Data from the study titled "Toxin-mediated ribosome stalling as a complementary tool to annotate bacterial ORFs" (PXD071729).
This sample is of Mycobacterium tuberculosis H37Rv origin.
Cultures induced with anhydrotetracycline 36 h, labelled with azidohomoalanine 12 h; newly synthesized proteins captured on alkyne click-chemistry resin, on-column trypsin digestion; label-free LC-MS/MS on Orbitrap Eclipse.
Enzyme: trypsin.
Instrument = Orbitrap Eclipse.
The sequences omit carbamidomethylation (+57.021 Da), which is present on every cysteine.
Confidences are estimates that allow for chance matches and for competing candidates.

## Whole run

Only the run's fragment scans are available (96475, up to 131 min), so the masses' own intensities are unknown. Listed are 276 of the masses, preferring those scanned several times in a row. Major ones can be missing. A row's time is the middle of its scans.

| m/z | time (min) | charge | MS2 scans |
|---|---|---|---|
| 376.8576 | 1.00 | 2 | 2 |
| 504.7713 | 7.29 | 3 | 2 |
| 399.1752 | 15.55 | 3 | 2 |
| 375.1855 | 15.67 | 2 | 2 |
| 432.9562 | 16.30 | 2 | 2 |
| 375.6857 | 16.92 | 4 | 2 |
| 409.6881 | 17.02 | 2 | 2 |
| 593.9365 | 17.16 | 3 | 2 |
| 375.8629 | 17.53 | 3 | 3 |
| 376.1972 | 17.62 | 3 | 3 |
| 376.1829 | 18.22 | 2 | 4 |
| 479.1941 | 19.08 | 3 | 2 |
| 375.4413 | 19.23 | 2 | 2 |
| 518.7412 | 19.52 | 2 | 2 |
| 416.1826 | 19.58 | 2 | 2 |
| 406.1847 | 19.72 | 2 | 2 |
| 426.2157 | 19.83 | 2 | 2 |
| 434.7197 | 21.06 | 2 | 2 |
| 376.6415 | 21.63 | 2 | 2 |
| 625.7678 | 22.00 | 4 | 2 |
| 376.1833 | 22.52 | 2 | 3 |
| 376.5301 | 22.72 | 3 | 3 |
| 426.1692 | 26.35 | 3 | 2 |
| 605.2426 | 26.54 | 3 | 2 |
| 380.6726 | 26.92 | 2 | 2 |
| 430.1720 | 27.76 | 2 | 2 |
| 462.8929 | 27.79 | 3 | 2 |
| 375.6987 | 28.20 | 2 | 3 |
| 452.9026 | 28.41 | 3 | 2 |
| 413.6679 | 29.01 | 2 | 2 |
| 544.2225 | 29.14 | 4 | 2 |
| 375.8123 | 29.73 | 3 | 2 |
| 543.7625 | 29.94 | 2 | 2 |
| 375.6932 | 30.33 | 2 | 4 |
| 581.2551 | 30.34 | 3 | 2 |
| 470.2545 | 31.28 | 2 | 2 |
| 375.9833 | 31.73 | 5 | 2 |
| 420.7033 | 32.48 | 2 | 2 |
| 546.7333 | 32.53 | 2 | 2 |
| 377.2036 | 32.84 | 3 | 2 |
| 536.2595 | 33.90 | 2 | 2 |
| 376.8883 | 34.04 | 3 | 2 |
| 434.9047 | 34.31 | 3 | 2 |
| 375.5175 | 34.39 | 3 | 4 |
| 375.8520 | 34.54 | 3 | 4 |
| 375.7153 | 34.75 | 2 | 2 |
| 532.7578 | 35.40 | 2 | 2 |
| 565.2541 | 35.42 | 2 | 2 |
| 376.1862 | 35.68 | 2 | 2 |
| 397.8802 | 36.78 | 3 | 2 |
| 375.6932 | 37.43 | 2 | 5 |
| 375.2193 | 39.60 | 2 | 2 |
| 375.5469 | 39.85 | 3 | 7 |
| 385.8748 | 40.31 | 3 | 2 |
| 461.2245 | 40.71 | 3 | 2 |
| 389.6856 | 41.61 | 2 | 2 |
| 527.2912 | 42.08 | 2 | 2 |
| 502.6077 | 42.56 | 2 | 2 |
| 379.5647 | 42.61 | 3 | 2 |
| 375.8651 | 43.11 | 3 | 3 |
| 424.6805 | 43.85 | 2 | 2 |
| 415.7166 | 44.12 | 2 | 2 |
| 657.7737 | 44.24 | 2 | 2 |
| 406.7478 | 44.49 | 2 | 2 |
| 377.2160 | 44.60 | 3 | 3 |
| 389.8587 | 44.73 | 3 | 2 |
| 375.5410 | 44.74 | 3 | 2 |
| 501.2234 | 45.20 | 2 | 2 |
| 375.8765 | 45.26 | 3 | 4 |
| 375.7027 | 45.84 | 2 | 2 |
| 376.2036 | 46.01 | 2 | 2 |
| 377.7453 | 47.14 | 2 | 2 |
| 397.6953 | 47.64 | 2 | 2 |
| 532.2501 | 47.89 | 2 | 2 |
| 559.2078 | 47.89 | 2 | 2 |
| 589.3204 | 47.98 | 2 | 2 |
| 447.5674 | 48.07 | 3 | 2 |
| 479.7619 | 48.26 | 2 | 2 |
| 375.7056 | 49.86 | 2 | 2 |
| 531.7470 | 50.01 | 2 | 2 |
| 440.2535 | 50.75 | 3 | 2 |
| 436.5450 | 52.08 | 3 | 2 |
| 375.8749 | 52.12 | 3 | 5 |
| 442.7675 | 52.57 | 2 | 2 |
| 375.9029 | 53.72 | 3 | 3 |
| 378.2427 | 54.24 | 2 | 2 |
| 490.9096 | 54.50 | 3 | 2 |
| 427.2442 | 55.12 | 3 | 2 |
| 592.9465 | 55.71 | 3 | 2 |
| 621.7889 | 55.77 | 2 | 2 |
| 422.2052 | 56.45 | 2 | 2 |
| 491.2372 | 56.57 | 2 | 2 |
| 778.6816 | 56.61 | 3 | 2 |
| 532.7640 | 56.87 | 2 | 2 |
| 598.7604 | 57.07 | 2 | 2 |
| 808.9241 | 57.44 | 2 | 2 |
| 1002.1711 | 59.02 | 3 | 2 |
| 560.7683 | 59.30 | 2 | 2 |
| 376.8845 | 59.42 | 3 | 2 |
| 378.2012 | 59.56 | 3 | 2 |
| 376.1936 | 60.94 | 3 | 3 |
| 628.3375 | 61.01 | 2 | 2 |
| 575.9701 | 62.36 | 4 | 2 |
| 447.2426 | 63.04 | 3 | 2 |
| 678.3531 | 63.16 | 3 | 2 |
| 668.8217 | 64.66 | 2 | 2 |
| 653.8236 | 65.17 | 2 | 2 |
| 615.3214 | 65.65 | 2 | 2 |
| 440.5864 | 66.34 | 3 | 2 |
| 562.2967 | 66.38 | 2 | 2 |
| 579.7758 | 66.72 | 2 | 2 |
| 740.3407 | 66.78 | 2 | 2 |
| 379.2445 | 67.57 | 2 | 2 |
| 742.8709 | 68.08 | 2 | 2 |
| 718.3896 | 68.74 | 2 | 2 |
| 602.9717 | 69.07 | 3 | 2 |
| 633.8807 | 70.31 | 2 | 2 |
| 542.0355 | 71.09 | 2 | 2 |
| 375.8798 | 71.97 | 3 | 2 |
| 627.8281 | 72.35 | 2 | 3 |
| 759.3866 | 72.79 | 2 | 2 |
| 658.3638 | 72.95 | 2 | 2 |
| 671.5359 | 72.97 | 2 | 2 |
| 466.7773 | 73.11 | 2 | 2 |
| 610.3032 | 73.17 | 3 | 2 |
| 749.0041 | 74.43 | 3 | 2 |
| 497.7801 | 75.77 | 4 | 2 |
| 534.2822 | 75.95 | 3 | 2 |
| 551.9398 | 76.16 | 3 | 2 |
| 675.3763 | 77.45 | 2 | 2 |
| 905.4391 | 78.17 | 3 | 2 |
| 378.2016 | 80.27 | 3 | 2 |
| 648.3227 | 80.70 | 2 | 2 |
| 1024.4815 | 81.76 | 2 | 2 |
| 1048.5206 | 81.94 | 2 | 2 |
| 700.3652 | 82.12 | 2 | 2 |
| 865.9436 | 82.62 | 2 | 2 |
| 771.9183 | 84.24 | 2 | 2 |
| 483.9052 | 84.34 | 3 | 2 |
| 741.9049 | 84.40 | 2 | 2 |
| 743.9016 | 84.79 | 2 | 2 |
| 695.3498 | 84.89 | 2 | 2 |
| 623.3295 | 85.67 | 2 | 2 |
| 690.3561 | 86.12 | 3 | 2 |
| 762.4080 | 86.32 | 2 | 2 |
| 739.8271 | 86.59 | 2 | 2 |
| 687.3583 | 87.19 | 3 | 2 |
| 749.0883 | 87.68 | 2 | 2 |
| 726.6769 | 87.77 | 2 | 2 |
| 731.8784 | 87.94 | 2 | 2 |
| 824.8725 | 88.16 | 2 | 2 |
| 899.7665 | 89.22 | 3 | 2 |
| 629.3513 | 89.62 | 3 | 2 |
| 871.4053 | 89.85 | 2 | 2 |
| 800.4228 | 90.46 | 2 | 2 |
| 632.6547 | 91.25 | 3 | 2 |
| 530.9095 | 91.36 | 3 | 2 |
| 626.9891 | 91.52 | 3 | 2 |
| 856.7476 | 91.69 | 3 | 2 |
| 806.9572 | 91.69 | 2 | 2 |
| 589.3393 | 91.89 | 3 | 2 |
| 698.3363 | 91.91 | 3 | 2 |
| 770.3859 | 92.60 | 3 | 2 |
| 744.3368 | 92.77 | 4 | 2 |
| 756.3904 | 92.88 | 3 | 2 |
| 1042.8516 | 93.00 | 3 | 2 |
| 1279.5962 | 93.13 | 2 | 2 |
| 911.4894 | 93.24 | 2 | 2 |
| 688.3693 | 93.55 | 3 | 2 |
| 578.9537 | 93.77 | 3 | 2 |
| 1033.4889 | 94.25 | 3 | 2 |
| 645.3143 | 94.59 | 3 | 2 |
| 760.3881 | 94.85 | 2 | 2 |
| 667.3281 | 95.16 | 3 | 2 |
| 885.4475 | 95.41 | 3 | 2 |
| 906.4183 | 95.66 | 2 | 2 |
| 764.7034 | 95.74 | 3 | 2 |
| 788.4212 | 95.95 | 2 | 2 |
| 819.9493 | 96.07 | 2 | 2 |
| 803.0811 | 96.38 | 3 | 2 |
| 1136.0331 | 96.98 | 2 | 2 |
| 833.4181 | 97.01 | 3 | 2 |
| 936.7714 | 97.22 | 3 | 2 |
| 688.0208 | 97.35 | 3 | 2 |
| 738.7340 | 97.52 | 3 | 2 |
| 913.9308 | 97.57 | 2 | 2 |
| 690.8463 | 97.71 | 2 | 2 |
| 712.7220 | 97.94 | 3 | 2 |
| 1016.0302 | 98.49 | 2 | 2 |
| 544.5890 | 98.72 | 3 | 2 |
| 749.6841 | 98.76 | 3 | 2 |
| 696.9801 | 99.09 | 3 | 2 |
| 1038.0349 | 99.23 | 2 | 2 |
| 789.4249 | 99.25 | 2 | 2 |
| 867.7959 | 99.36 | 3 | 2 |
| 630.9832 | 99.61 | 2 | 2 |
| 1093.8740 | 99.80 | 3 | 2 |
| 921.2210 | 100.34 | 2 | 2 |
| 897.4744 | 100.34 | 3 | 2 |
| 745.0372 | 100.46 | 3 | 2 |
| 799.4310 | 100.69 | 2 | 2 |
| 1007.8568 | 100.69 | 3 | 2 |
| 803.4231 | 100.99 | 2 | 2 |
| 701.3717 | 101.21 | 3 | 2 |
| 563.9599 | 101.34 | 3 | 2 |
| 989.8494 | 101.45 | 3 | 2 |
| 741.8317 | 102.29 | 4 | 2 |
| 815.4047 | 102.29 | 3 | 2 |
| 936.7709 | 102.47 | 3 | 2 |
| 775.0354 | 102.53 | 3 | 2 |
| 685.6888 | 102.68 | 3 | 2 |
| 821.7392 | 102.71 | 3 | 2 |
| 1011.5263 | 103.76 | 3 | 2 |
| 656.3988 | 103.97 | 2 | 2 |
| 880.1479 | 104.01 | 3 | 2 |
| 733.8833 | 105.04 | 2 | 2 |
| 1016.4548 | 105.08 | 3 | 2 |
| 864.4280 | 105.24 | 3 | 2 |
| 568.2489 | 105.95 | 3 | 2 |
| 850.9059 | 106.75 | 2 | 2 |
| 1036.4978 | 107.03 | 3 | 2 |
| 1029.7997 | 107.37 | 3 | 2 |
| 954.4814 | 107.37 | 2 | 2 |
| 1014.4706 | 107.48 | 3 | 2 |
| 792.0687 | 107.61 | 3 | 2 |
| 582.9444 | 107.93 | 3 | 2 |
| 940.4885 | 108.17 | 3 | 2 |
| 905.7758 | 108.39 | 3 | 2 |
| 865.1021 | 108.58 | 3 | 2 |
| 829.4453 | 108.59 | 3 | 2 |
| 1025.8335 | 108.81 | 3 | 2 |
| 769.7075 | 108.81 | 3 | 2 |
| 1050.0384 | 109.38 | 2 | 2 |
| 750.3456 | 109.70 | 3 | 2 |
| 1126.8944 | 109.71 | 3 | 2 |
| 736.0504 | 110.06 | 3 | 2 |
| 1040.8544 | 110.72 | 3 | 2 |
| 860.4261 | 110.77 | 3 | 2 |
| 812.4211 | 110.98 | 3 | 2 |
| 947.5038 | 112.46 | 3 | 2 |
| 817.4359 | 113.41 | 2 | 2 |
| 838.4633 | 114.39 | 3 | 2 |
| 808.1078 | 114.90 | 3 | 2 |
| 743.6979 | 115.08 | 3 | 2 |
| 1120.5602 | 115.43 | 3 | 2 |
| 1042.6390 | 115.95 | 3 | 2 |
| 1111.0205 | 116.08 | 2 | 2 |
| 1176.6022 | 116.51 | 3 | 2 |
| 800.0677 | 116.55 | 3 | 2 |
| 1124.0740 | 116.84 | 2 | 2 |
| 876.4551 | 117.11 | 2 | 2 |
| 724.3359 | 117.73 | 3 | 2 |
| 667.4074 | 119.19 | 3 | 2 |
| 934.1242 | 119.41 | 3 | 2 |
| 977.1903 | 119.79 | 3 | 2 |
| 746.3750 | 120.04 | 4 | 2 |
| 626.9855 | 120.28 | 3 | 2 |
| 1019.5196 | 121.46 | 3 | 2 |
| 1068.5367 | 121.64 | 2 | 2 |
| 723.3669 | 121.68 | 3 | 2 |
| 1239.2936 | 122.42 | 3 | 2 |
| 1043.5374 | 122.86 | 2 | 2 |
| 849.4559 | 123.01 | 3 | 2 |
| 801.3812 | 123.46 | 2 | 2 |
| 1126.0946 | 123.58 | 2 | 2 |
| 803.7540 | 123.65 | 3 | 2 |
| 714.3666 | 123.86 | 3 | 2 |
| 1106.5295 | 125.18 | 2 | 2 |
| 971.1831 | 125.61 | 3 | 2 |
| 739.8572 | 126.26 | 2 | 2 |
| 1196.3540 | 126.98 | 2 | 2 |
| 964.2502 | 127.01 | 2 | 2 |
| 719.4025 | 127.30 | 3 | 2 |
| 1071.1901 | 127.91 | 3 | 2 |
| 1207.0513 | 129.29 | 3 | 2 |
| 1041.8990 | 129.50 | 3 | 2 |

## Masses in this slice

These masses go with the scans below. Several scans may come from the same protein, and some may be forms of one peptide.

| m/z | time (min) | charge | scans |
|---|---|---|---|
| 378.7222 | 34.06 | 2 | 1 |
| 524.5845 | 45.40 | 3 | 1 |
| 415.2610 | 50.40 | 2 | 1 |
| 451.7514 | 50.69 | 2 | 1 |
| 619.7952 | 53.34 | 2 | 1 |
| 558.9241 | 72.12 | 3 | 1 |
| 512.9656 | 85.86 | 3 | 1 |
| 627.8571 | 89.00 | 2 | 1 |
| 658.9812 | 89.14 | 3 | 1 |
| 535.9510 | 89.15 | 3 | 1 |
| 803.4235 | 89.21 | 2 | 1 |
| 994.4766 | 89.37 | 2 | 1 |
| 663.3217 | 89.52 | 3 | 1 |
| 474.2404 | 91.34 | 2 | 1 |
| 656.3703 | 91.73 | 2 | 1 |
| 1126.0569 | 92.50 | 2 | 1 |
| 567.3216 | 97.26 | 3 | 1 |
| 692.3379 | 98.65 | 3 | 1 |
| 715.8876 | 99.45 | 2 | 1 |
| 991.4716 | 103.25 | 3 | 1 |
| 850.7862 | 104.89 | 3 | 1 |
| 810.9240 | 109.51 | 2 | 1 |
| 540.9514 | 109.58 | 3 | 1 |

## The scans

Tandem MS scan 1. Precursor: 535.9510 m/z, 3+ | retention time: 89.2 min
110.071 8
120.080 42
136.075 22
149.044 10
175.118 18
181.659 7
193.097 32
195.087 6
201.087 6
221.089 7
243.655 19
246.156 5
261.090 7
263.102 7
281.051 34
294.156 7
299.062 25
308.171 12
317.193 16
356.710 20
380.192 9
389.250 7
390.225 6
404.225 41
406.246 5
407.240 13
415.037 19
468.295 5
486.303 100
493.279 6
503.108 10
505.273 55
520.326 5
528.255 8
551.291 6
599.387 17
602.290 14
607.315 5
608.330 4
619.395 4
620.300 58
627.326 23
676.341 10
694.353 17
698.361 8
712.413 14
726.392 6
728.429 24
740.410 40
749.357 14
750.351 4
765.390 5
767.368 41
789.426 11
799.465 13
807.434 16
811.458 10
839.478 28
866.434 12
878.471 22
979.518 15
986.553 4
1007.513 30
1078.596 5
Assigned peaks: 110.071 imm. H; 120.080 imm. F; 136.075 imm. Y; 175.118 y_1+; 193.097 a_2+; 195.087 int. GH; 221.089 b_2+; 246.156 y_2+; 263.102 int. FD; 294.156 int. GHV; 308.171 int. LGH; 317.193 y_3+; 404.225 y_4+; 407.240 int. LGHV; 505.273 y_5+; 528.255 b_5+; 551.291 b_10++; 602.290 y_6-H2O+; 608.330 y_11++; 620.300 y_6+; 627.326 b_6+; 712.413 a_7+; 740.410 b_7+; 749.357 y_7-H2O+; 750.351 y_7-NH3+; 767.368 y_7+; 839.478 b_8+; 866.434 y_8+; 979.518 y_9+; 986.553 b_9+; 1078.596 y_10+
Best match: GYLGHVLVFDTSAAR, 0.99
Protein: Conserved protein (Rv1056, O53404)
Probable second peptide in the scan: LEHLGGSLAELPTIR, charge 3, m/z 535.97; its peaks: 380.192 b_3+; 389.250 y_3+; 486.303 y_4+; 493.279 b_4+; 599.387 y_5+; 694.353 b_7+; 728.429 y_6+; 799.465 y_7+; 807.434 b_8+; 878.471 b_9+; 1007.513 b_10+

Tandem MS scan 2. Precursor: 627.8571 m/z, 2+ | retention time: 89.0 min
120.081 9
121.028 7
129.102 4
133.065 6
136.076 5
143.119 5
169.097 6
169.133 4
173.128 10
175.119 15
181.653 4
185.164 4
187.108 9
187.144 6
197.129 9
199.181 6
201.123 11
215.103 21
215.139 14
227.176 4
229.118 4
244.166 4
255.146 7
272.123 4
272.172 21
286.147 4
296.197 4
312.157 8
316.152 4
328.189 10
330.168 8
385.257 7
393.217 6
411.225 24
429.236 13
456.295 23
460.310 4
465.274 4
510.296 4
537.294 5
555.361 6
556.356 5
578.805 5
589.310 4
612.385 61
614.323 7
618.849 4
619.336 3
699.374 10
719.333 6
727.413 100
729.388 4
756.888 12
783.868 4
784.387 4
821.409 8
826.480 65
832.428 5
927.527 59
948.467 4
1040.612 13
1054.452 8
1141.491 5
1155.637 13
Assigned peaks: 173.128 int. TV-CO; 175.119 y_1+; 187.108 a_2+; 187.144 int. LT-CO; 197.129 int. LT-H2O; 201.123 int. TV; 215.103 b_2+; 215.139 int. LT; 229.118 int. DL; 255.146 y_2-NH3+; 272.123 int. VDG; 272.172 y_2+; 312.157 int. DLT-H2O; 316.152 int. TVD; 328.189 b_3+; 330.168 int. DLT; 385.257 y_3+; 411.225 b_4-H2O+; 429.236 b_4+; 456.295 y_4+; 510.296 b_5-H2O+; 555.361 y_5+; 612.385 y_6+; 618.849 precursor-H2O++; 727.413 y_7+; 826.480 y_8+; 927.527 y_9+; 1040.612 y_10+; 1155.637 y_11+
Best match: VDLTVDGVALPR, 0.99
Protein: Conserved protein (Rv1056, O53404)

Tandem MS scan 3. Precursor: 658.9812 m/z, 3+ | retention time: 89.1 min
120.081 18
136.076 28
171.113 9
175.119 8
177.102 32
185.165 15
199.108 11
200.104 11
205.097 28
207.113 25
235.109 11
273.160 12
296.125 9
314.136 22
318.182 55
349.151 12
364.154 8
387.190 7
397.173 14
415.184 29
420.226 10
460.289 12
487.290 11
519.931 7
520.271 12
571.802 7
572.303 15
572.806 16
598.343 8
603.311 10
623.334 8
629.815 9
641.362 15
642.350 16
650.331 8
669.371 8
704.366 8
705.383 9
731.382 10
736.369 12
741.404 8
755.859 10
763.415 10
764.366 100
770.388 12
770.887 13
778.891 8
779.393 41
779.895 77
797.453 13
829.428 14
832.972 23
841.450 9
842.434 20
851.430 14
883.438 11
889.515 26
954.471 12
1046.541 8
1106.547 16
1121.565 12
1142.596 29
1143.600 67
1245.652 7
Assigned peaks: 120.081 imm. F; 136.076 imm. Y; 175.119 y_1+; 349.151 b_4+; 460.289 y_4+; 629.815 y_11++; 704.366 y_6+; 755.859 y_14-NH3++; 764.366 y_14++; 851.430 y_7+; 1046.541 y_9-H2O+; 1121.565 y_10+
Best match: AGYGVPGDHGNVFEDLTAR, 0.90
Protein: GDSL lipase Rv0518 (Rv0518, O33363)
Probable second peptide in the scan: GFIVPTDTPGFTANTIGHK, charge 3, m/z 658.34; its peaks: 205.097 b_2+; 318.182 b_3+; 669.371 y_6+; 841.450 y_8+; 1142.596 y_11+

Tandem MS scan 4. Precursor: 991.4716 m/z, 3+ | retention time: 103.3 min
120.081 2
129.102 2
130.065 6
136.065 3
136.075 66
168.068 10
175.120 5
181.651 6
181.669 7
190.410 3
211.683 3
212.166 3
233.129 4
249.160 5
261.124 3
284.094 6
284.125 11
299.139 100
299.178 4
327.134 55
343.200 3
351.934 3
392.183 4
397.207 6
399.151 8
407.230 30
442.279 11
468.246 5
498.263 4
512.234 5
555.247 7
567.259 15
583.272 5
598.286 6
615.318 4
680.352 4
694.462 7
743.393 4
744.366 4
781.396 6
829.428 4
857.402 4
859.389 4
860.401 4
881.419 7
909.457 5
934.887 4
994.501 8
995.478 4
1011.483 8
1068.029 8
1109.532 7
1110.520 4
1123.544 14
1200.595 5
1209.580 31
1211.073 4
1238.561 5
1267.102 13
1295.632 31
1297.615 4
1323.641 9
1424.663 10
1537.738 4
Assigned peaks: 120.081 imm. F; 129.102 y_1-H2O+; 136.075 imm. Y; 233.129 int. PY-CO; 261.124 int. PY; 284.125 int. DPA; 299.139 a_2+; 327.134 b_2+; 343.200 int. QTL; 392.183 int. YID; 397.207 int. IDPA; 399.151 int. DPAD; 407.230 y_3+; 468.246 int. PADIA; 555.247 b_4+; 567.259 y_4+; 615.318 int. PADIAF; 680.352 y_5+; 781.396 y_6+; 909.457 y_7+; 1011.483 y_17++; 1068.029 y_18++; 1200.595 y_21-H2O++; 1209.580 y_21++; 1267.102 y_22++; 1295.632 y_11+; 1323.641 y_23++; 1424.663 y_12+; 1537.738 y_13+
Best match: YYIDPADIAFEHLEPTSTQTLCPYK, 0.99
Protein: Conserved protein (Rv1056, O53404)

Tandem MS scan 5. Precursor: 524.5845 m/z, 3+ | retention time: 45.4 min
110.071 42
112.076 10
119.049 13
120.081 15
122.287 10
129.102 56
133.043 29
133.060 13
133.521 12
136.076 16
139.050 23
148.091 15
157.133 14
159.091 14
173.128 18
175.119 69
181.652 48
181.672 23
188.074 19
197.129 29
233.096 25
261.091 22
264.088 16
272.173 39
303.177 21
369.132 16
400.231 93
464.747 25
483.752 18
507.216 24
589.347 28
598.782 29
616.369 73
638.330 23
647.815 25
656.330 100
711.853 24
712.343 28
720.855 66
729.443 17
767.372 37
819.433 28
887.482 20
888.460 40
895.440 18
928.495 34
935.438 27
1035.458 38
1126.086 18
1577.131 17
Assigned peaks: 110.071 imm. H; 120.081 imm. F; 175.119 y_1+; 233.096 a_2+; 261.091 b_2+; 303.177 y_2+; 400.231 y_3+; 647.815 y_10-NH3++; 656.330 y_10++; 711.853 y_11-H2O++; 712.343 y_11-NH3++; 720.855 y_11++; 1035.458 b_8+
Best match: MEFLRDENHPQR, 0.99
Protein: Conserved protein (Rv1056, O53404)

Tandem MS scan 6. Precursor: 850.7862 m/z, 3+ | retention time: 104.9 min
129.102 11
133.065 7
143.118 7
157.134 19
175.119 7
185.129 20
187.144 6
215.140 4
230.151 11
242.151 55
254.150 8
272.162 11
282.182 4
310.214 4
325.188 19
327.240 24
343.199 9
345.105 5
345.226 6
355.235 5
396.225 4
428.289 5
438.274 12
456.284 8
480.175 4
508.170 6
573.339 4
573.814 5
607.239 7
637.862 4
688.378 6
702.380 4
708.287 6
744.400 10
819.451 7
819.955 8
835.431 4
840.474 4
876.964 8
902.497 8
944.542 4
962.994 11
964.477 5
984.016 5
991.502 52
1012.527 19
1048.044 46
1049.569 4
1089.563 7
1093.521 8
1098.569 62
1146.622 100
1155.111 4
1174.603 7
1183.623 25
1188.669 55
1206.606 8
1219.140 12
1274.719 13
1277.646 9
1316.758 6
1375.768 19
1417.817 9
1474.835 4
Assigned peaks: 157.134 a_2+; 175.119 y_1+; 185.129 b_2+; 187.144 int. LT-CO; 215.140 int. LT; 230.151 int. TK; 242.151 b_3+; 254.150 int. GLT-H2O; 272.162 int. GLT; 327.240 a_4+; 343.199 int. AGLT; 345.105 int. GGDD; 345.226 y_3+; 355.235 b_4+; 428.289 a_5+; 438.274 b_5-H2O+; 456.284 b_5+; 573.339 y_5+; 573.814 y_10++; 637.862 y_11++; 702.380 y_6+; 819.451 y_14++; 819.955 y_14++ 13C; 876.964 y_15++; 902.497 y_8+; 962.994 y_17++; 991.502 y_18++; 1048.044 y_19++; 1049.569 y_9+; 1089.563 y_20-H2O++; 1098.569 y_20++; 1146.622 y_10+; 1155.111 y_21++; 1183.623 y_22++; 1219.140 y_23++; 1274.719 y_11+; 1375.768 y_12+; 1474.835 y_13+
Best match: IAGLTLGGDDYVTKPFSLEEVVAR, 0.99
Protein: Possible two component system response transcriptional positive regulator PhoP (phoP, P71814)
Probable second peptide in the scan: VNPLALEEFAALEER, charge 2, m/z 850.95; its peaks: 835.431 y_7+; 964.477 y_8+; 1093.521 y_9+; 1206.606 y_10+; 1277.646 y_11+

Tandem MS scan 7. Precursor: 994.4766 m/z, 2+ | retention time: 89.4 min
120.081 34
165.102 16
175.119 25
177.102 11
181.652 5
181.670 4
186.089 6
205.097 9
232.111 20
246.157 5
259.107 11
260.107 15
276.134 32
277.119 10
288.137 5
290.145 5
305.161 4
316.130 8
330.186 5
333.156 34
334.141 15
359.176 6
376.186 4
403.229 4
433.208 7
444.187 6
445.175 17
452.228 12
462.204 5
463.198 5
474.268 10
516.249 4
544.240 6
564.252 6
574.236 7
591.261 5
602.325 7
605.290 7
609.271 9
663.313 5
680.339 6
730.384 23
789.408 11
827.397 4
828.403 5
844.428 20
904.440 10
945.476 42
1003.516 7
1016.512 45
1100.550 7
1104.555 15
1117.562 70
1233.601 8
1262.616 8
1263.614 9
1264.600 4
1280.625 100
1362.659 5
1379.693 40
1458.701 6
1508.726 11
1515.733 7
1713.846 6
Assigned peaks: 120.081 imm. F; 175.119 y_1+; 177.102 int. GF-CO; 186.089 int. QG; 205.097 int. GF; 259.107 b_2-NH3+; 276.134 b_2+; 277.119 int. FE; 290.145 y_2+; 305.161 a_3+; 316.130 b_3-NH3+; 333.156 b_3+; 334.141 int. GFE; 376.186 int. FEV; 403.229 y_3+; 433.208 int. GFEV; 463.198 b_4-NH3+; 474.268 y_4+; 591.261 b_5-H2O+; 602.325 y_5+; 609.271 b_5+; 730.384 y_7+; 827.397 y_8-NH3+; 828.403 y_15++; 844.428 y_8+; 945.476 y_9+; 1016.512 y_10+; 1117.562 y_11+; 1262.616 y_12-H2O+; 1263.614 y_12-H2O+ 13C; 1280.625 y_12+; 1362.659 y_13-NH3+; 1379.693 y_13+; 1508.726 y_14+
Best match: FQGFEVYTATNGAQALDR, 0.99
Protein: Possible two component system response transcriptional positive regulator PhoP (phoP, P71814)

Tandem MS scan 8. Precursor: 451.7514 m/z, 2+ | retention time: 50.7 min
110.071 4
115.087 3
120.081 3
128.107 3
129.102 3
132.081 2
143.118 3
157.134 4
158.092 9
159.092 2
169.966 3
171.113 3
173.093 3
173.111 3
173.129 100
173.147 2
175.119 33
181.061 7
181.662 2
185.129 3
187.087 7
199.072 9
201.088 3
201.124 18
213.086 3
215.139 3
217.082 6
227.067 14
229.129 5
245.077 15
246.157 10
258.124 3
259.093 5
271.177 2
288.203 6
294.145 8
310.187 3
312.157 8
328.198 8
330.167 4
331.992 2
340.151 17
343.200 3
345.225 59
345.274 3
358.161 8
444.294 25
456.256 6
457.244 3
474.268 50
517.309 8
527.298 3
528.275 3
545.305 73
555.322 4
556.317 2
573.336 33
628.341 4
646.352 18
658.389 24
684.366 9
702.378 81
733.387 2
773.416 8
Against scan 6, this peptide measures about 1647.85 Da lighter. Shared peaks include scan 6's y_1+, y_3+, y_5+ and y_6+.
Assigned peaks: 143.118 int. VA-CO; 158.092 y_1-NH3+; 171.113 int. VA; 173.129 a_2+; 175.119 y_1+; 201.124 b_2+; 229.129 y_2-NH3+; 246.157 y_2+; 259.093 int. EE; 312.157 b_3-H2O+; 328.198 y_3-NH3+; 330.167 b_3+; 340.151 int. EEV-H2O; 345.225 y_3+; 358.161 int. EEV; 444.294 y_4+; 555.322 y_5-H2O+; 573.336 y_5+; 684.366 y_6-H2O+; 702.378 y_6+
Best match: SLEEVVAR, 0.99
Protein: Possible two component system response transcriptional positive regulator PhoP (phoP, P71814)

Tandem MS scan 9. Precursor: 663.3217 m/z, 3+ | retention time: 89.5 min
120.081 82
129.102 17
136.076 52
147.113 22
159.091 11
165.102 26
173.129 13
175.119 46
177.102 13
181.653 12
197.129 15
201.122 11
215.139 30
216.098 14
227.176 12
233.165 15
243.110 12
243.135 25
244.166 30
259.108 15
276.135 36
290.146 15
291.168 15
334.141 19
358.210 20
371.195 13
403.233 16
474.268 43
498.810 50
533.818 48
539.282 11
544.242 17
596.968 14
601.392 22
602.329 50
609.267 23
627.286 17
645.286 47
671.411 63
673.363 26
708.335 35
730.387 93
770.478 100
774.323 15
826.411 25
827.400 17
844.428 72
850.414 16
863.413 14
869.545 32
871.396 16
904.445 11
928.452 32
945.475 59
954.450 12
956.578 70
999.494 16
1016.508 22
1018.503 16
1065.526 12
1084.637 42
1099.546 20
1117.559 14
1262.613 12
The same neutral mass as scan 7, in a different charge state and at about the same time. The peaks in common include scan 7's y_3+, y_4+, y_5+, y_7+, y_8+, y_9+, y_10+ and y_11+.
Assigned peaks: 120.081 imm. F; 136.076 imm. Y; 175.119 y_1+; 216.098 int. TN; 243.110 int. NGA; 259.108 b_2-NH3+; 276.135 b_2+; 290.146 y_2+; 334.141 int. GFE; 403.233 y_3+; 474.268 y_4+; 602.329 y_5+; 609.267 b_5+; 673.363 y_6+; 708.335 b_6+; 730.387 y_7+; 826.411 y_8-H2O+; 827.400 y_8-NH3+; 844.428 y_8+; 871.396 b_7+; 928.452 y_9-NH3+; 945.475 y_9+; 999.494 y_10-NH3+; 1016.508 y_10+; 1099.546 y_11-H2O+; 1117.559 y_11+; 1262.613 y_12-H2O+
Best match: FQGFEVYTATNGAQALDR, 0.99
Protein: Possible two component system response transcriptional positive regulator PhoP (phoP, P71814)
Probable second peptide in the scan: LEQSVVSLLNPK, charge 2, m/z 663.89; its peaks: 147.113 y_1+; 243.135 b_2+; 244.166 y_2+; 358.210 y_3+; 371.195 b_3+; 671.411 y_6+; 770.478 y_7+; 869.545 y_8+; 956.578 y_9+; 1084.637 y_10+

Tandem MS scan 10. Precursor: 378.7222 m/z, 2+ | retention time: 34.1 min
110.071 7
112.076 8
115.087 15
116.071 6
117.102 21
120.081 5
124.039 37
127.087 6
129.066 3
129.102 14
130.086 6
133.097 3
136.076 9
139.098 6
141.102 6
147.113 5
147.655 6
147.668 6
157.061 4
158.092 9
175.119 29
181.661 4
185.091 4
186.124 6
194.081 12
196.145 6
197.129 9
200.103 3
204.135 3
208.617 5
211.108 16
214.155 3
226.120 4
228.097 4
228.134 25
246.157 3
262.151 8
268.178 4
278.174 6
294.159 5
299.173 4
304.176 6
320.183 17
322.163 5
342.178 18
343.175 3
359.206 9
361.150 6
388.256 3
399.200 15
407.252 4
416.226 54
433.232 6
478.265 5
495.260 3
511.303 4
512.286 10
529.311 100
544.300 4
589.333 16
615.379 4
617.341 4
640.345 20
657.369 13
Assigned peaks: 158.092 y_1-NH3+; 175.119 y_1+; 185.091 int. PS; 200.103 y_4-NH3++; 208.617 y_4++; 211.108 b_2-NH3+; 228.134 b_2+; 262.151 y_2+; 299.173 int. QLG; 320.183 y_6-H2O++; 342.178 y_3-NH3+; 359.206 y_3+; 399.200 y_4-NH3+; 416.226 y_4+; 478.265 b_5-NH3+; 511.303 y_5-H2O+; 512.286 y_5-NH3+; 529.311 y_5+; 640.345 y_6-NH3+; 657.369 y_6+
Best match: VQLGPSR, 0.99
Protein: Conserved protein (Rv1056, O53404)

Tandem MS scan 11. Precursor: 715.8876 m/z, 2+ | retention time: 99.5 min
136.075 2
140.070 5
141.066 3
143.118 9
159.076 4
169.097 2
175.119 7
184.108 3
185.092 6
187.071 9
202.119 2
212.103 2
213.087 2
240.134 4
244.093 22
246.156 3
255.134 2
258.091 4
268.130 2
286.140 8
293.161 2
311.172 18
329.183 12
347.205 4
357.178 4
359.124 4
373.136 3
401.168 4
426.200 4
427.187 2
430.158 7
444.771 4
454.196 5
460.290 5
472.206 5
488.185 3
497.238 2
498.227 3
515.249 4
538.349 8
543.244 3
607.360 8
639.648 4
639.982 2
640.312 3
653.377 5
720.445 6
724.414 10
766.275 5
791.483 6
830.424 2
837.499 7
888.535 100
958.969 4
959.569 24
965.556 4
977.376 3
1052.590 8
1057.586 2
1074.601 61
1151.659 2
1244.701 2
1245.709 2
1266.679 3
Assigned peaks: 159.076 a_2+; 169.097 int. AP; 175.119 y_1+; 187.071 b_2+; 240.134 int. APA; 244.093 b_3+; 246.156 y_2+; 286.140 int. DGI; 329.183 a_4+; 347.205 y_3+; 357.178 b_4+; 401.168 int. DGID; 444.771 y_8++; 454.196 b_5-H2O+; 460.290 y_4+; 472.206 b_5+; 515.249 a_6+; 543.244 b_6+; 607.360 y_5+; 720.445 y_6+; 791.483 y_7+; 888.535 y_8+; 959.569 y_9+; 1074.601 y_10+; 1244.701 y_12+; 1245.709 y_12+ 13C
Best match: ADGIDAPALFLTAR, 0.99
Protein: Possible two component system response transcriptional positive regulator PhoP (phoP, P71814)
Probable second peptide in the scan: QTPCTEYDVSQLADHLLR, charge 3, m/z 716.01; its peaks: 538.349 y_4+; 653.377 y_5+; 724.414 y_6+; 837.499 y_7+; 965.556 y_8+; 1052.590 y_9+; 1151.659 y_10+; 1266.679 y_11+

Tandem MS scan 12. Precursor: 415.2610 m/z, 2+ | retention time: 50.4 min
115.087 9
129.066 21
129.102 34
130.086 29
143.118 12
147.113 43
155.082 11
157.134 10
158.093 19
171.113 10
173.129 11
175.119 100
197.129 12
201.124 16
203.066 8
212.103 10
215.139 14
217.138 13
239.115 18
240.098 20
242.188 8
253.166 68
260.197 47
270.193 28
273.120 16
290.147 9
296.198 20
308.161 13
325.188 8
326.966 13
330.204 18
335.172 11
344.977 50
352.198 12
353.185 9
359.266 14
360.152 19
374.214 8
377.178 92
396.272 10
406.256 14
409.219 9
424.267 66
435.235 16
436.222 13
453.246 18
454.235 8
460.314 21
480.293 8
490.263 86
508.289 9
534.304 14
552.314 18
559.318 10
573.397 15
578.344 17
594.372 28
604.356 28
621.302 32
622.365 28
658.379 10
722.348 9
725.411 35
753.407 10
Assigned peaks: 129.102 y_1-H2O+; 130.086 y_1-NH3+; 147.113 y_1+; 239.115 b_2-H2O+; 240.098 b_2-NH3+; 242.188 y_2-H2O+; 260.197 y_2+; 352.198 b_3-H2O+; 353.185 b_3-NH3+; 359.266 y_3+; 406.256 precursor-H2O++; 453.246 b_4-H2O+; 454.235 b_4-NH3+; 460.314 y_4+; 552.314 b_5-H2O+; 573.397 y_5+
Best match: QQLTVLK, 0.99
Protein: Large ribosomal subunit protein bL21 (rplU, P9WHC3)
Probable second peptide in the scan: LRPGPTMISDR, charge 3, m/z 414.89; its peaks: 175.119 y_1+; 270.193 b_2+; 290.147 y_2+; 377.178 y_3+; 424.267 b_4+; 490.263 y_4+; 621.302 y_5+; 622.365 b_6+; 722.348 y_6+; 753.407 b_7+

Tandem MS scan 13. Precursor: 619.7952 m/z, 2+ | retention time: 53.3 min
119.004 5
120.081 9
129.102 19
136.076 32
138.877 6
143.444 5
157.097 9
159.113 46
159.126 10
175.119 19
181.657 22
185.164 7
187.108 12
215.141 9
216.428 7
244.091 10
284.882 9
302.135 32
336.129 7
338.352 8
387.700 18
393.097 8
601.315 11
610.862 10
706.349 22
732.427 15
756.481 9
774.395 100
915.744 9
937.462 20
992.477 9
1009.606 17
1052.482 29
Assigned peaks: 136.076 imm. Y; 159.113 a_2+; 175.119 y_1+; 187.108 b_2+; 302.135 b_3+; 387.700 y_7++; 774.395 y_7+; 937.462 y_8+; 1052.482 y_9+
Best match: SVDYPQMAATR, 0.90
Protein: Conserved protein (Rv1056, O53404)

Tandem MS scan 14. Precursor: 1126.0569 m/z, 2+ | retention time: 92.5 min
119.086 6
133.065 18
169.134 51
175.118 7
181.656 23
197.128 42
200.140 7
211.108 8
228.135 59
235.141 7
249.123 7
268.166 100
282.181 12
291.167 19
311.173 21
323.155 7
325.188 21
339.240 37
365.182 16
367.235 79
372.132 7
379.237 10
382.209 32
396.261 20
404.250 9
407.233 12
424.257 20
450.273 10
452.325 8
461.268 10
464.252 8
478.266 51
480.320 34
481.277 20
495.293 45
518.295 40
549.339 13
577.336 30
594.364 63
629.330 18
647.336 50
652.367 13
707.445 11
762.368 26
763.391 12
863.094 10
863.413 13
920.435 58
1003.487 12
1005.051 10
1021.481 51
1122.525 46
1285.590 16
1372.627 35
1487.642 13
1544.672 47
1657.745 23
Assigned peaks: 169.134 int. PV-CO; 197.128 int. PV; 200.140 a_2+; 211.108 b_2-NH3+; 228.135 b_2+; 268.166 int. PVA; 291.167 y_3+; 311.173 int. NPV; 325.188 b_3+; 367.235 int. PVAV; 382.209 int. NPVA; 396.261 a_4+; 404.250 y_4+; 407.233 b_4-NH3+; 424.257 b_4+; 461.268 y_5+; 478.266 b_5-NH3+; 480.320 int. PVAVI; 495.293 b_5+; 518.295 y_6+; 577.336 b_6-NH3+; 594.364 b_6+; 629.330 y_7-H2O+; 647.336 y_7+; 707.445 b_7+; 762.368 y_8+; 863.413 y_9+; 920.435 y_10+; 1021.481 y_11+; 1122.525 y_12+; 1285.590 y_13+; 1372.627 y_14+; 1487.642 y_15+; 1544.672 y_16+; 1657.745 y_17+
Best match: LNPVAVIGDSYTTGTDEGGLGSK, 0.99
Protein: GDSL lipase Rv0518 (Rv0518, O33363)

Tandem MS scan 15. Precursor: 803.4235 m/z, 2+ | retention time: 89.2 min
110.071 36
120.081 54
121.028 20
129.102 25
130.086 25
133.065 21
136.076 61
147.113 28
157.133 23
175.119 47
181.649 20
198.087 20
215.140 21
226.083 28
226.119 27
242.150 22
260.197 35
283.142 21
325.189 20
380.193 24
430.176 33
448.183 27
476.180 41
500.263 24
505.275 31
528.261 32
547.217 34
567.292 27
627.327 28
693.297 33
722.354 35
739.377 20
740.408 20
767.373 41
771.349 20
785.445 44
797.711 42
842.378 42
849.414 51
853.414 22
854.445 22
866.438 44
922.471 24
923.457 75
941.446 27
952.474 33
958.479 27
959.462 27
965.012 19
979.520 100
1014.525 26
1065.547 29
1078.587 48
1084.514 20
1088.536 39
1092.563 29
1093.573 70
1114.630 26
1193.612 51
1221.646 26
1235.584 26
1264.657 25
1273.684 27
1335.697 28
The same neutral mass as scan 1, in a different charge state and at about the same time. Recurring here: scan 1's b_6+, b_7+, y_1+, y_5+, y_7+, y_8+, y_9+ and y_10+.
Assigned peaks: 110.071 imm. H; 120.081 imm. F; 136.076 imm. Y; 175.119 y_1+; 500.263 a_5+; 505.275 y_5+; 528.261 b_5+; 627.327 b_6+; 740.408 b_7+; 767.373 y_7+; 849.414 y_8-NH3+; 866.438 y_8+; 979.520 y_9+; 1078.587 y_10+
Best match: GYLGHVLVFDTSAAR, 0.90
Protein: Conserved protein (Rv1056, O53404)
Probable second peptide in the scan: IAGTPESQEYVFFVADSQHER, charge 3, m/z 804.05; its peaks: 242.150 b_3+; 842.378 y_7+; 941.446 y_8+; 1235.584 y_10+

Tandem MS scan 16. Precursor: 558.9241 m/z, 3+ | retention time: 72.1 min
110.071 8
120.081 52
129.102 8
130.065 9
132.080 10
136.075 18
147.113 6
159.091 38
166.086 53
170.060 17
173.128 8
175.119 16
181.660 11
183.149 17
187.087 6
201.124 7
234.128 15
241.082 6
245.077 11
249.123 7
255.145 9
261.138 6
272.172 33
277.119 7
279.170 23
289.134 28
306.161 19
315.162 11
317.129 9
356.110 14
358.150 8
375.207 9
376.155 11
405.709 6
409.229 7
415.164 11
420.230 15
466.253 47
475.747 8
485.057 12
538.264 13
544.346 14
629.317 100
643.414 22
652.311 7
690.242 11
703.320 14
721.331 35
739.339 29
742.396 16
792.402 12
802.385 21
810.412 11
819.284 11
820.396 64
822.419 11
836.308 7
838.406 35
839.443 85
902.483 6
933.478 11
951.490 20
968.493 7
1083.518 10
Assigned peaks: 110.071 imm. H; 120.081 imm. F; 136.075 imm. Y; 159.091 imm. W; 175.119 y_1+; 245.077 int. ED; 249.123 int. FE-CO; 255.145 y_2-NH3+; 272.172 y_2+; 277.119 int. FE; 306.161 a_2+; 315.162 y_5++; 358.150 int. YGH; 409.229 y_3+; 420.230 y_7++; 466.253 y_4+; 475.747 y_8-H2O++; 629.317 y_5+; 742.396 y_6+; 822.419 y_7-NH3+; 836.308 b_6+; 839.443 y_7+; 968.493 y_8+; 1083.518 y_9+
Best match: WFEEDEPIYGHPR, 0.99
Protein: Conserved protein (Rv1056, O53404)

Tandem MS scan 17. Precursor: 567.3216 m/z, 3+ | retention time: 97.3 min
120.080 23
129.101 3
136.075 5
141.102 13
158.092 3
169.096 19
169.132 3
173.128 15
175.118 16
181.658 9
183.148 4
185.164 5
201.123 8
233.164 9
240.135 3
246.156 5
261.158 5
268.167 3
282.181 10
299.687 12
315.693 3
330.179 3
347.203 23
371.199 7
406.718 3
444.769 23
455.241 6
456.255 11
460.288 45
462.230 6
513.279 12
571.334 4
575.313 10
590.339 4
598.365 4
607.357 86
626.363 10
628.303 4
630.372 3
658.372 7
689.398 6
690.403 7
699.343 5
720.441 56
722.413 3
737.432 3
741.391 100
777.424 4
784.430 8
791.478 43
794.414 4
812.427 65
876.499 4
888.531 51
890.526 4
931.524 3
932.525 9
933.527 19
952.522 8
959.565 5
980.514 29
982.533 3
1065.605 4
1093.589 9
Relative to scan 11, this peptide measures about 269.18 Da heavier. Recurring here: that scan's y_3+, y_4+, y_5+, y_6+, y_7+, y_8+, y_8++ and y_9+. Moved by the same mass: that scan's b_2+ to 456.255 (b_4+ here), b_3+ to 513.279 (b_5+ here), b_4+ to 626.363 (b_6+ here), b_5+ to 741.391 (b_7+ here), b_6+ to 812.427 (b_8+ here).
Assigned peaks: 120.080 imm. F; 141.102 int. AP-CO; 158.092 y_1-NH3+; 169.096 int. AP; 175.118 y_1+; 233.164 int. LF-CO; 240.135 int. APA; 246.156 y_2+; 261.158 int. LF; 282.181 int. PAL; 330.179 y_3-NH3+; 347.203 y_3+; 371.199 b_7++; 406.718 b_8++; 444.769 y_8++; 455.241 b_9++; 456.255 b_4+; 460.288 y_4+; 513.279 b_5+; 598.365 a_6+; 607.357 y_5+; 626.363 b_6+; 720.441 y_6+; 741.391 b_7+; 784.430 a_8+; 791.478 y_7+; 794.414 b_8-H2O+; 812.427 b_8+; 888.531 y_8+; 952.522 a_10+; 959.565 y_9+; 980.514 b_10+
Best match: LRADGIDAPALFLTAR, 0.99
Protein: Possible two component system response transcriptional positive regulator PhoP (phoP, P71814)

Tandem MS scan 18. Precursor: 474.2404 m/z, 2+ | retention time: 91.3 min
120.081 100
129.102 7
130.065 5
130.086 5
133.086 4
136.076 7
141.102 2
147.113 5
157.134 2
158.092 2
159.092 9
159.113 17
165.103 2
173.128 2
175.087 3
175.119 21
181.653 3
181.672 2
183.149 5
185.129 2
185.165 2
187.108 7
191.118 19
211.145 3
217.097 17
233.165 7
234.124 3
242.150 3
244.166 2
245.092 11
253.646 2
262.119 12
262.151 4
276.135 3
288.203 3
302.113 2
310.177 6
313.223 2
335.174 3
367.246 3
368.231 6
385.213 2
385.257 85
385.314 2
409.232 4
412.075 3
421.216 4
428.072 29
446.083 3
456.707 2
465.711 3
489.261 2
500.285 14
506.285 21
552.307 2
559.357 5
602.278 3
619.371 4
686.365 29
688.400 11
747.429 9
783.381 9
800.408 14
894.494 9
Assigned peaks: 120.081 imm. F; 158.092 y_1-NH3+; 159.092 imm. W; 175.119 y_1+; 183.149 int. PL-CO; 211.145 int. PL; 234.124 a_2+; 245.092 b_2-NH3+; 262.119 b_2+; 288.203 y_2+; 302.113 int. WD; 335.174 y_5-NH3++; 367.246 y_3-H2O+; 368.231 y_3-NH3+; 385.257 y_3+; 500.285 y_4+; 686.365 y_5+; 783.381 y_6-NH3+; 800.408 y_6+
Best match: FNWDPLR, 0.99
Protein: Conserved protein (Rv1056, O53404)
Probable second peptide in the scan: SVIAGVFGALPPHR, charge 3, m/z 474.27; its peaks: 187.108 b_2+; 409.232 y_3+; 506.285 y_4+; 619.371 y_5+; 747.429 y_7+; 894.494 y_8+

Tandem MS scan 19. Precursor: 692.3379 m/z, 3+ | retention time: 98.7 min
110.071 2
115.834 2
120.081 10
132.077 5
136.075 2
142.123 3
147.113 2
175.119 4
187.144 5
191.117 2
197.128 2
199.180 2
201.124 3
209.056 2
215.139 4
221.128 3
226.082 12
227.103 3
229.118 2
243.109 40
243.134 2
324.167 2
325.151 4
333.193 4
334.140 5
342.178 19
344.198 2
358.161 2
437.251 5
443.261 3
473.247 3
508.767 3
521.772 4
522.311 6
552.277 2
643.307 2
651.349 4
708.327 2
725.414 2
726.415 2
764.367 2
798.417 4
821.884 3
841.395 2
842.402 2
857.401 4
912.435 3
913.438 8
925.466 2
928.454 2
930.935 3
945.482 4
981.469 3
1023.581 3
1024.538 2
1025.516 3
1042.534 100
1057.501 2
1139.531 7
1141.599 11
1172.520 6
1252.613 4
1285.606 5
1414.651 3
Assigned peaks: 110.071 imm. H; 120.081 imm. F; 147.113 y_1+; 187.144 a_2+; 197.128 b_2-H2O+; 215.139 b_2+; 333.193 y_2+; 344.198 b_3-H2O+; 643.307 y_10++; 764.367 y_12++; 821.884 y_13++; 857.401 y_14++; 928.454 y_7+; 930.935 y_15++; 981.469 y_16++; 1057.501 y_8+; 1172.520 y_9+; 1285.606 y_10+; 1414.651 y_11+
Best match: LTFADIELDEETHEVWK, 0.99
Protein: Possible two component system response transcriptional positive regulator PhoP (phoP, P71814)
Probable second peptide in the scan: NQVPFFVDYVR, charge 2, m/z 692.36; its peaks: 175.119 y_1+; 243.109 b_2+; 342.178 b_3+; 437.251 y_3+; 552.277 y_4+; 651.349 y_5+; 798.417 y_6+; 945.482 y_7+; 1042.534 y_8+; 1141.599 y_9+

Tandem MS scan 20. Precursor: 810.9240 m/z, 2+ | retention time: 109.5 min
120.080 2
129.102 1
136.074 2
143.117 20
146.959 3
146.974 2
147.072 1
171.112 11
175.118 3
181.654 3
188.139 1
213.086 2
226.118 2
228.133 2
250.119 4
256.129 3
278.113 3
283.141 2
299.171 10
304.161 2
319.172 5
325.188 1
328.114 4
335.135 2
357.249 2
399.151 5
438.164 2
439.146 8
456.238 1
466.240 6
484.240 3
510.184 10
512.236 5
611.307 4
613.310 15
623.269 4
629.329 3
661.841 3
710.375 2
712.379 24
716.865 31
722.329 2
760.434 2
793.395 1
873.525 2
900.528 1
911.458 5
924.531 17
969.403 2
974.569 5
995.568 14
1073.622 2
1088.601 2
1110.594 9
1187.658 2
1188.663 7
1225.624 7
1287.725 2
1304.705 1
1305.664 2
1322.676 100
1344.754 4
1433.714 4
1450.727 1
Assigned peaks: 120.080 imm. F; 143.117 a_2+; 171.112 b_2+; 175.118 y_1+; 213.086 int. PD; 226.118 int. QP; 228.133 int. VQ; 299.171 b_3+; 319.172 y_3+; 325.188 int. VQP; 328.114 int. PDD; 399.151 int. PDDA; 466.240 y_4+; 512.236 int. PDDAL; 611.307 int. PDDALV; 613.310 y_5+; 661.841 y_12++; 712.379 y_6+; 716.865 y_13-H2O++; 924.531 y_8+; 995.568 y_9+; 1110.594 y_10+; 1225.624 y_11+; 1322.676 y_12+; 1433.714 y_13-NH3+; 1450.727 y_13+
Best match: AVQPDDALVVFFGSR, 0.99
Protein: GDSL lipase Rv0518 (Rv0518, O33363)
Probable second peptide in the scan: NYGVDVTIVEFLPR, charge 2, m/z 811.43; its peaks: 278.113 b_2+; 335.135 b_3+; 760.434 y_6+; 873.525 y_7+; 974.569 y_8+; 1188.663 y_10+; 1287.725 y_11+; 1344.754 y_12+

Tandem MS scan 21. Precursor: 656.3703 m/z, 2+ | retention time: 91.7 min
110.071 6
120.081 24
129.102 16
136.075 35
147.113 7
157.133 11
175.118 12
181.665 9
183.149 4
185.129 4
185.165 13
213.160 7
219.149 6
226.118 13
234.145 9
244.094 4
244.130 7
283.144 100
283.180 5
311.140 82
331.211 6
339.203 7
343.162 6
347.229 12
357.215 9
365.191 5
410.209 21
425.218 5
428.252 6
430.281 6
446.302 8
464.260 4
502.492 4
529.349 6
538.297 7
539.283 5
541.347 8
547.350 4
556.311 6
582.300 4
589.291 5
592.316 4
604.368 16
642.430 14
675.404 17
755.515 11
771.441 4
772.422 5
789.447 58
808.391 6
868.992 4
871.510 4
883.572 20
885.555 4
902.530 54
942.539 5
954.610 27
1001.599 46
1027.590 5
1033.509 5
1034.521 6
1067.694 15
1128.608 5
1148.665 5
Assigned peaks: 120.081 imm. F; 129.102 y_1-H2O+; 136.075 imm. Y; 147.113 y_1+; 185.165 int. VI-CO; 213.160 int. VI; 234.145 y_2+; 283.144 a_2+; 311.140 b_2+; 347.229 y_3+; 410.209 b_3+; 446.302 y_4+; 547.350 y_5+; 604.368 y_6+; 675.404 y_7+; 771.441 y_8-H2O+; 772.422 y_8-NH3+; 789.447 y_8+; 902.530 y_9+; 1001.599 y_10+; 1148.665 y_11+
Best match: YFVINAGTVLSK, 0.99
Protein: Possible two component system response transcriptional positive regulator PhoP (phoP, P71814)

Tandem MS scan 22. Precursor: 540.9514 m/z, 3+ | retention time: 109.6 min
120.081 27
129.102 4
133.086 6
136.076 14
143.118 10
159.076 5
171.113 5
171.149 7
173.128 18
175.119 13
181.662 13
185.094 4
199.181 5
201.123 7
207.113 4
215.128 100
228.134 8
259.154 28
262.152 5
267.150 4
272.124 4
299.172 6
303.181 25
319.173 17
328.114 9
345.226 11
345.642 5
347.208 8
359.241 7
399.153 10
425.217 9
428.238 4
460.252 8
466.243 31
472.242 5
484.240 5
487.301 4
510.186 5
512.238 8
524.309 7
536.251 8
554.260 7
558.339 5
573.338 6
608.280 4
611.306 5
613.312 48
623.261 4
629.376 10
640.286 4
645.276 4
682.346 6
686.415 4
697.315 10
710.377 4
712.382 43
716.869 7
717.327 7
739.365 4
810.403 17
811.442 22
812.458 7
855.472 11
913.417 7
Same neutral mass as scan 20, in a different charge state and at about the same time. The peaks in common include that scan's b_2+, b_3+, y_1+, y_3+, y_4+, y_5+ and y_6+.
Assigned peaks: 120.081 imm. F; 143.118 a_2+; 171.113 b_2+; 175.119 y_1+; 262.152 y_2+; 299.172 b_3+; 319.173 y_3+; 328.114 int. PDD; 399.153 int. PDDA; 466.243 y_4+; 512.238 int. PDDAL; 611.306 int. PDDALV; 613.312 y_5+; 697.315 b_7+; 712.382 y_6+; 716.869 y_13-H2O++; 810.403 b_8+; 811.442 y_7+
Best match: AVQPDDALVVFFGSR, 0.99
Protein: GDSL lipase Rv0518 (Rv0518, O33363)

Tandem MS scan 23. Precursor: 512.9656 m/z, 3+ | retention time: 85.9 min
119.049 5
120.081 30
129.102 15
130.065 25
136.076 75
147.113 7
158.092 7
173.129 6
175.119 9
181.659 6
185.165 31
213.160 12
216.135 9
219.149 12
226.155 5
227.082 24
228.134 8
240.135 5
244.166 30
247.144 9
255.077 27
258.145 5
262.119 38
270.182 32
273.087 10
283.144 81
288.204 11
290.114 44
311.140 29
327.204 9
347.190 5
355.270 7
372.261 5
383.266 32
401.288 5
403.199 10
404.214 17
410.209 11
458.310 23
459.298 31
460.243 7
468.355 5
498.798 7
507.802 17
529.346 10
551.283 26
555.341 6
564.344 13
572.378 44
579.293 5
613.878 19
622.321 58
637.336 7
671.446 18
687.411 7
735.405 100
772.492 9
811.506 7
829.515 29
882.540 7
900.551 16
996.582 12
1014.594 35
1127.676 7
Relative to scan 21, the neutral mass is about 225.15 Da heavier. The peaks in common include that scan's b_2+, b_3+ and y_1+. Moved by the same mass: scan 21's y_2+ to 459.298 (y_4+ here), y_3+ to 572.378 (y_5+ here), y_4+ to 671.446 (y_6+ here), y_5+ to 772.492 (y_7+ here), y_6+ to 829.515 (y_8+ here).
Assigned peaks: 120.081 imm. F; 129.102 y_1-H2O+; 136.076 imm. Y; 147.113 y_1+; 185.165 int. VI-CO; 213.160 int. VI; 216.135 int. SK; 219.149 int. FV-CO; 226.155 y_2-H2O+; 228.134 int. IN; 240.135 int. GTV-H2O; 244.166 y_2+; 247.144 int. FV; 258.145 int. GTV; 283.144 a_2+; 311.140 b_2+; 327.204 int. VIN; 372.261 y_3+; 410.209 b_3+; 459.298 y_4+; 498.798 y_10-H2O++; 507.802 y_10++; 564.344 y_11++; 572.378 y_5+; 613.878 y_12++; 637.336 b_5+; 671.446 y_6+; 687.411 y_13++; 772.492 y_7+; 811.506 y_8-H2O+; 829.515 y_8+; 882.540 y_9-H2O+; 900.551 y_9+; 996.582 y_10-H2O+; 1014.594 y_10+; 1127.676 y_11+
Best match: YFVINAGTVLSKPK, 0.99
Protein: Possible two component system response transcriptional positive regulator PhoP (phoP, P71814)

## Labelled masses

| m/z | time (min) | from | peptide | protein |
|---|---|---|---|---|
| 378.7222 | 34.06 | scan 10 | VQLGPSR | Conserved protein (O53404) |
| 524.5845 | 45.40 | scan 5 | MEFLRDENHPQR | Conserved protein (O53404) |
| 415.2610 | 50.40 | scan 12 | QQLTVLK | rplU |
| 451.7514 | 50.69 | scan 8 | SLEEVVAR | phoP |
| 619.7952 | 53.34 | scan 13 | SVDYPQMAATR | Conserved protein (O53404) |
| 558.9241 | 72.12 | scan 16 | WFEEDEPIYGHPR | Conserved protein (O53404) |
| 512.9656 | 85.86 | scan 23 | YFVINAGTVLSKPK | phoP |
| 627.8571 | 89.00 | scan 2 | VDLTVDGVALPR | Conserved protein (O53404) |
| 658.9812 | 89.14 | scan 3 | AGYGVPGDHGNVFEDLTAR | Rv0518 |
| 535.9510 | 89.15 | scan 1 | GYLGHVLVFDTSAAR | Conserved protein (O53404) |
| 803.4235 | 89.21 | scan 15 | GYLGHVLVFDTSAAR | Conserved protein (O53404) |
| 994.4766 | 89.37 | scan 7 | FQGFEVYTATNGAQALDR | phoP |
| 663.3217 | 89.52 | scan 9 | FQGFEVYTATNGAQALDR | phoP |
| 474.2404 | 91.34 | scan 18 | FNWDPLR | Conserved protein (O53404) |
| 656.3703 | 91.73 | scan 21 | YFVINAGTVLSK | phoP |
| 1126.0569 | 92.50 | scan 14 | LNPVAVIGDSYTTGTDEGGLGSK | Rv0518 |
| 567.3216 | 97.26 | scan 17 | LRADGIDAPALFLTAR | phoP |
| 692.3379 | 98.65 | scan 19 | LTFADIELDEETHEVWK | phoP |
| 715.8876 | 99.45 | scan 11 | ADGIDAPALFLTAR | phoP |
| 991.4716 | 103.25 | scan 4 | YYIDPADIAFEHLEPTSTQTLCPYK | Conserved protein (O53404) |
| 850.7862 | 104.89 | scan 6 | IAGLTLGGDDYVTKPFSLEEVVAR | phoP |
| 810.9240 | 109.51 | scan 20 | AVQPDDALVVFFGSR | Rv0518 |
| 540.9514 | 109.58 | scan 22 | AVQPDDALVVFFGSR | Rv0518 |

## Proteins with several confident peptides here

- Scans 1, 2, 4, 5, 10, 13, 15, 16 and 18: 8 peptides of Conserved protein (Rv1056, O53404). These scans cover residues 2-12, 24-38, 58-76, 108-127, 169-193 and 237-248 of its 254 residues.
- Scans 3, 14, 20 and 22: 3 peptides of GDSL lipase Rv0518 (Rv0518, O33363). These scans cover residues 37-59 and 86-119 of its 231 residues.
- Scans 6, 7, 8, 9, 11, 17, 19, 21 and 23: 8 peptides of Possible two component system response transcriptional positive regulator PhoP (phoP, P71814). These scans cover residues 42-59, 86-101, 108-131, 151-167 and 184-197 of its 247 residues.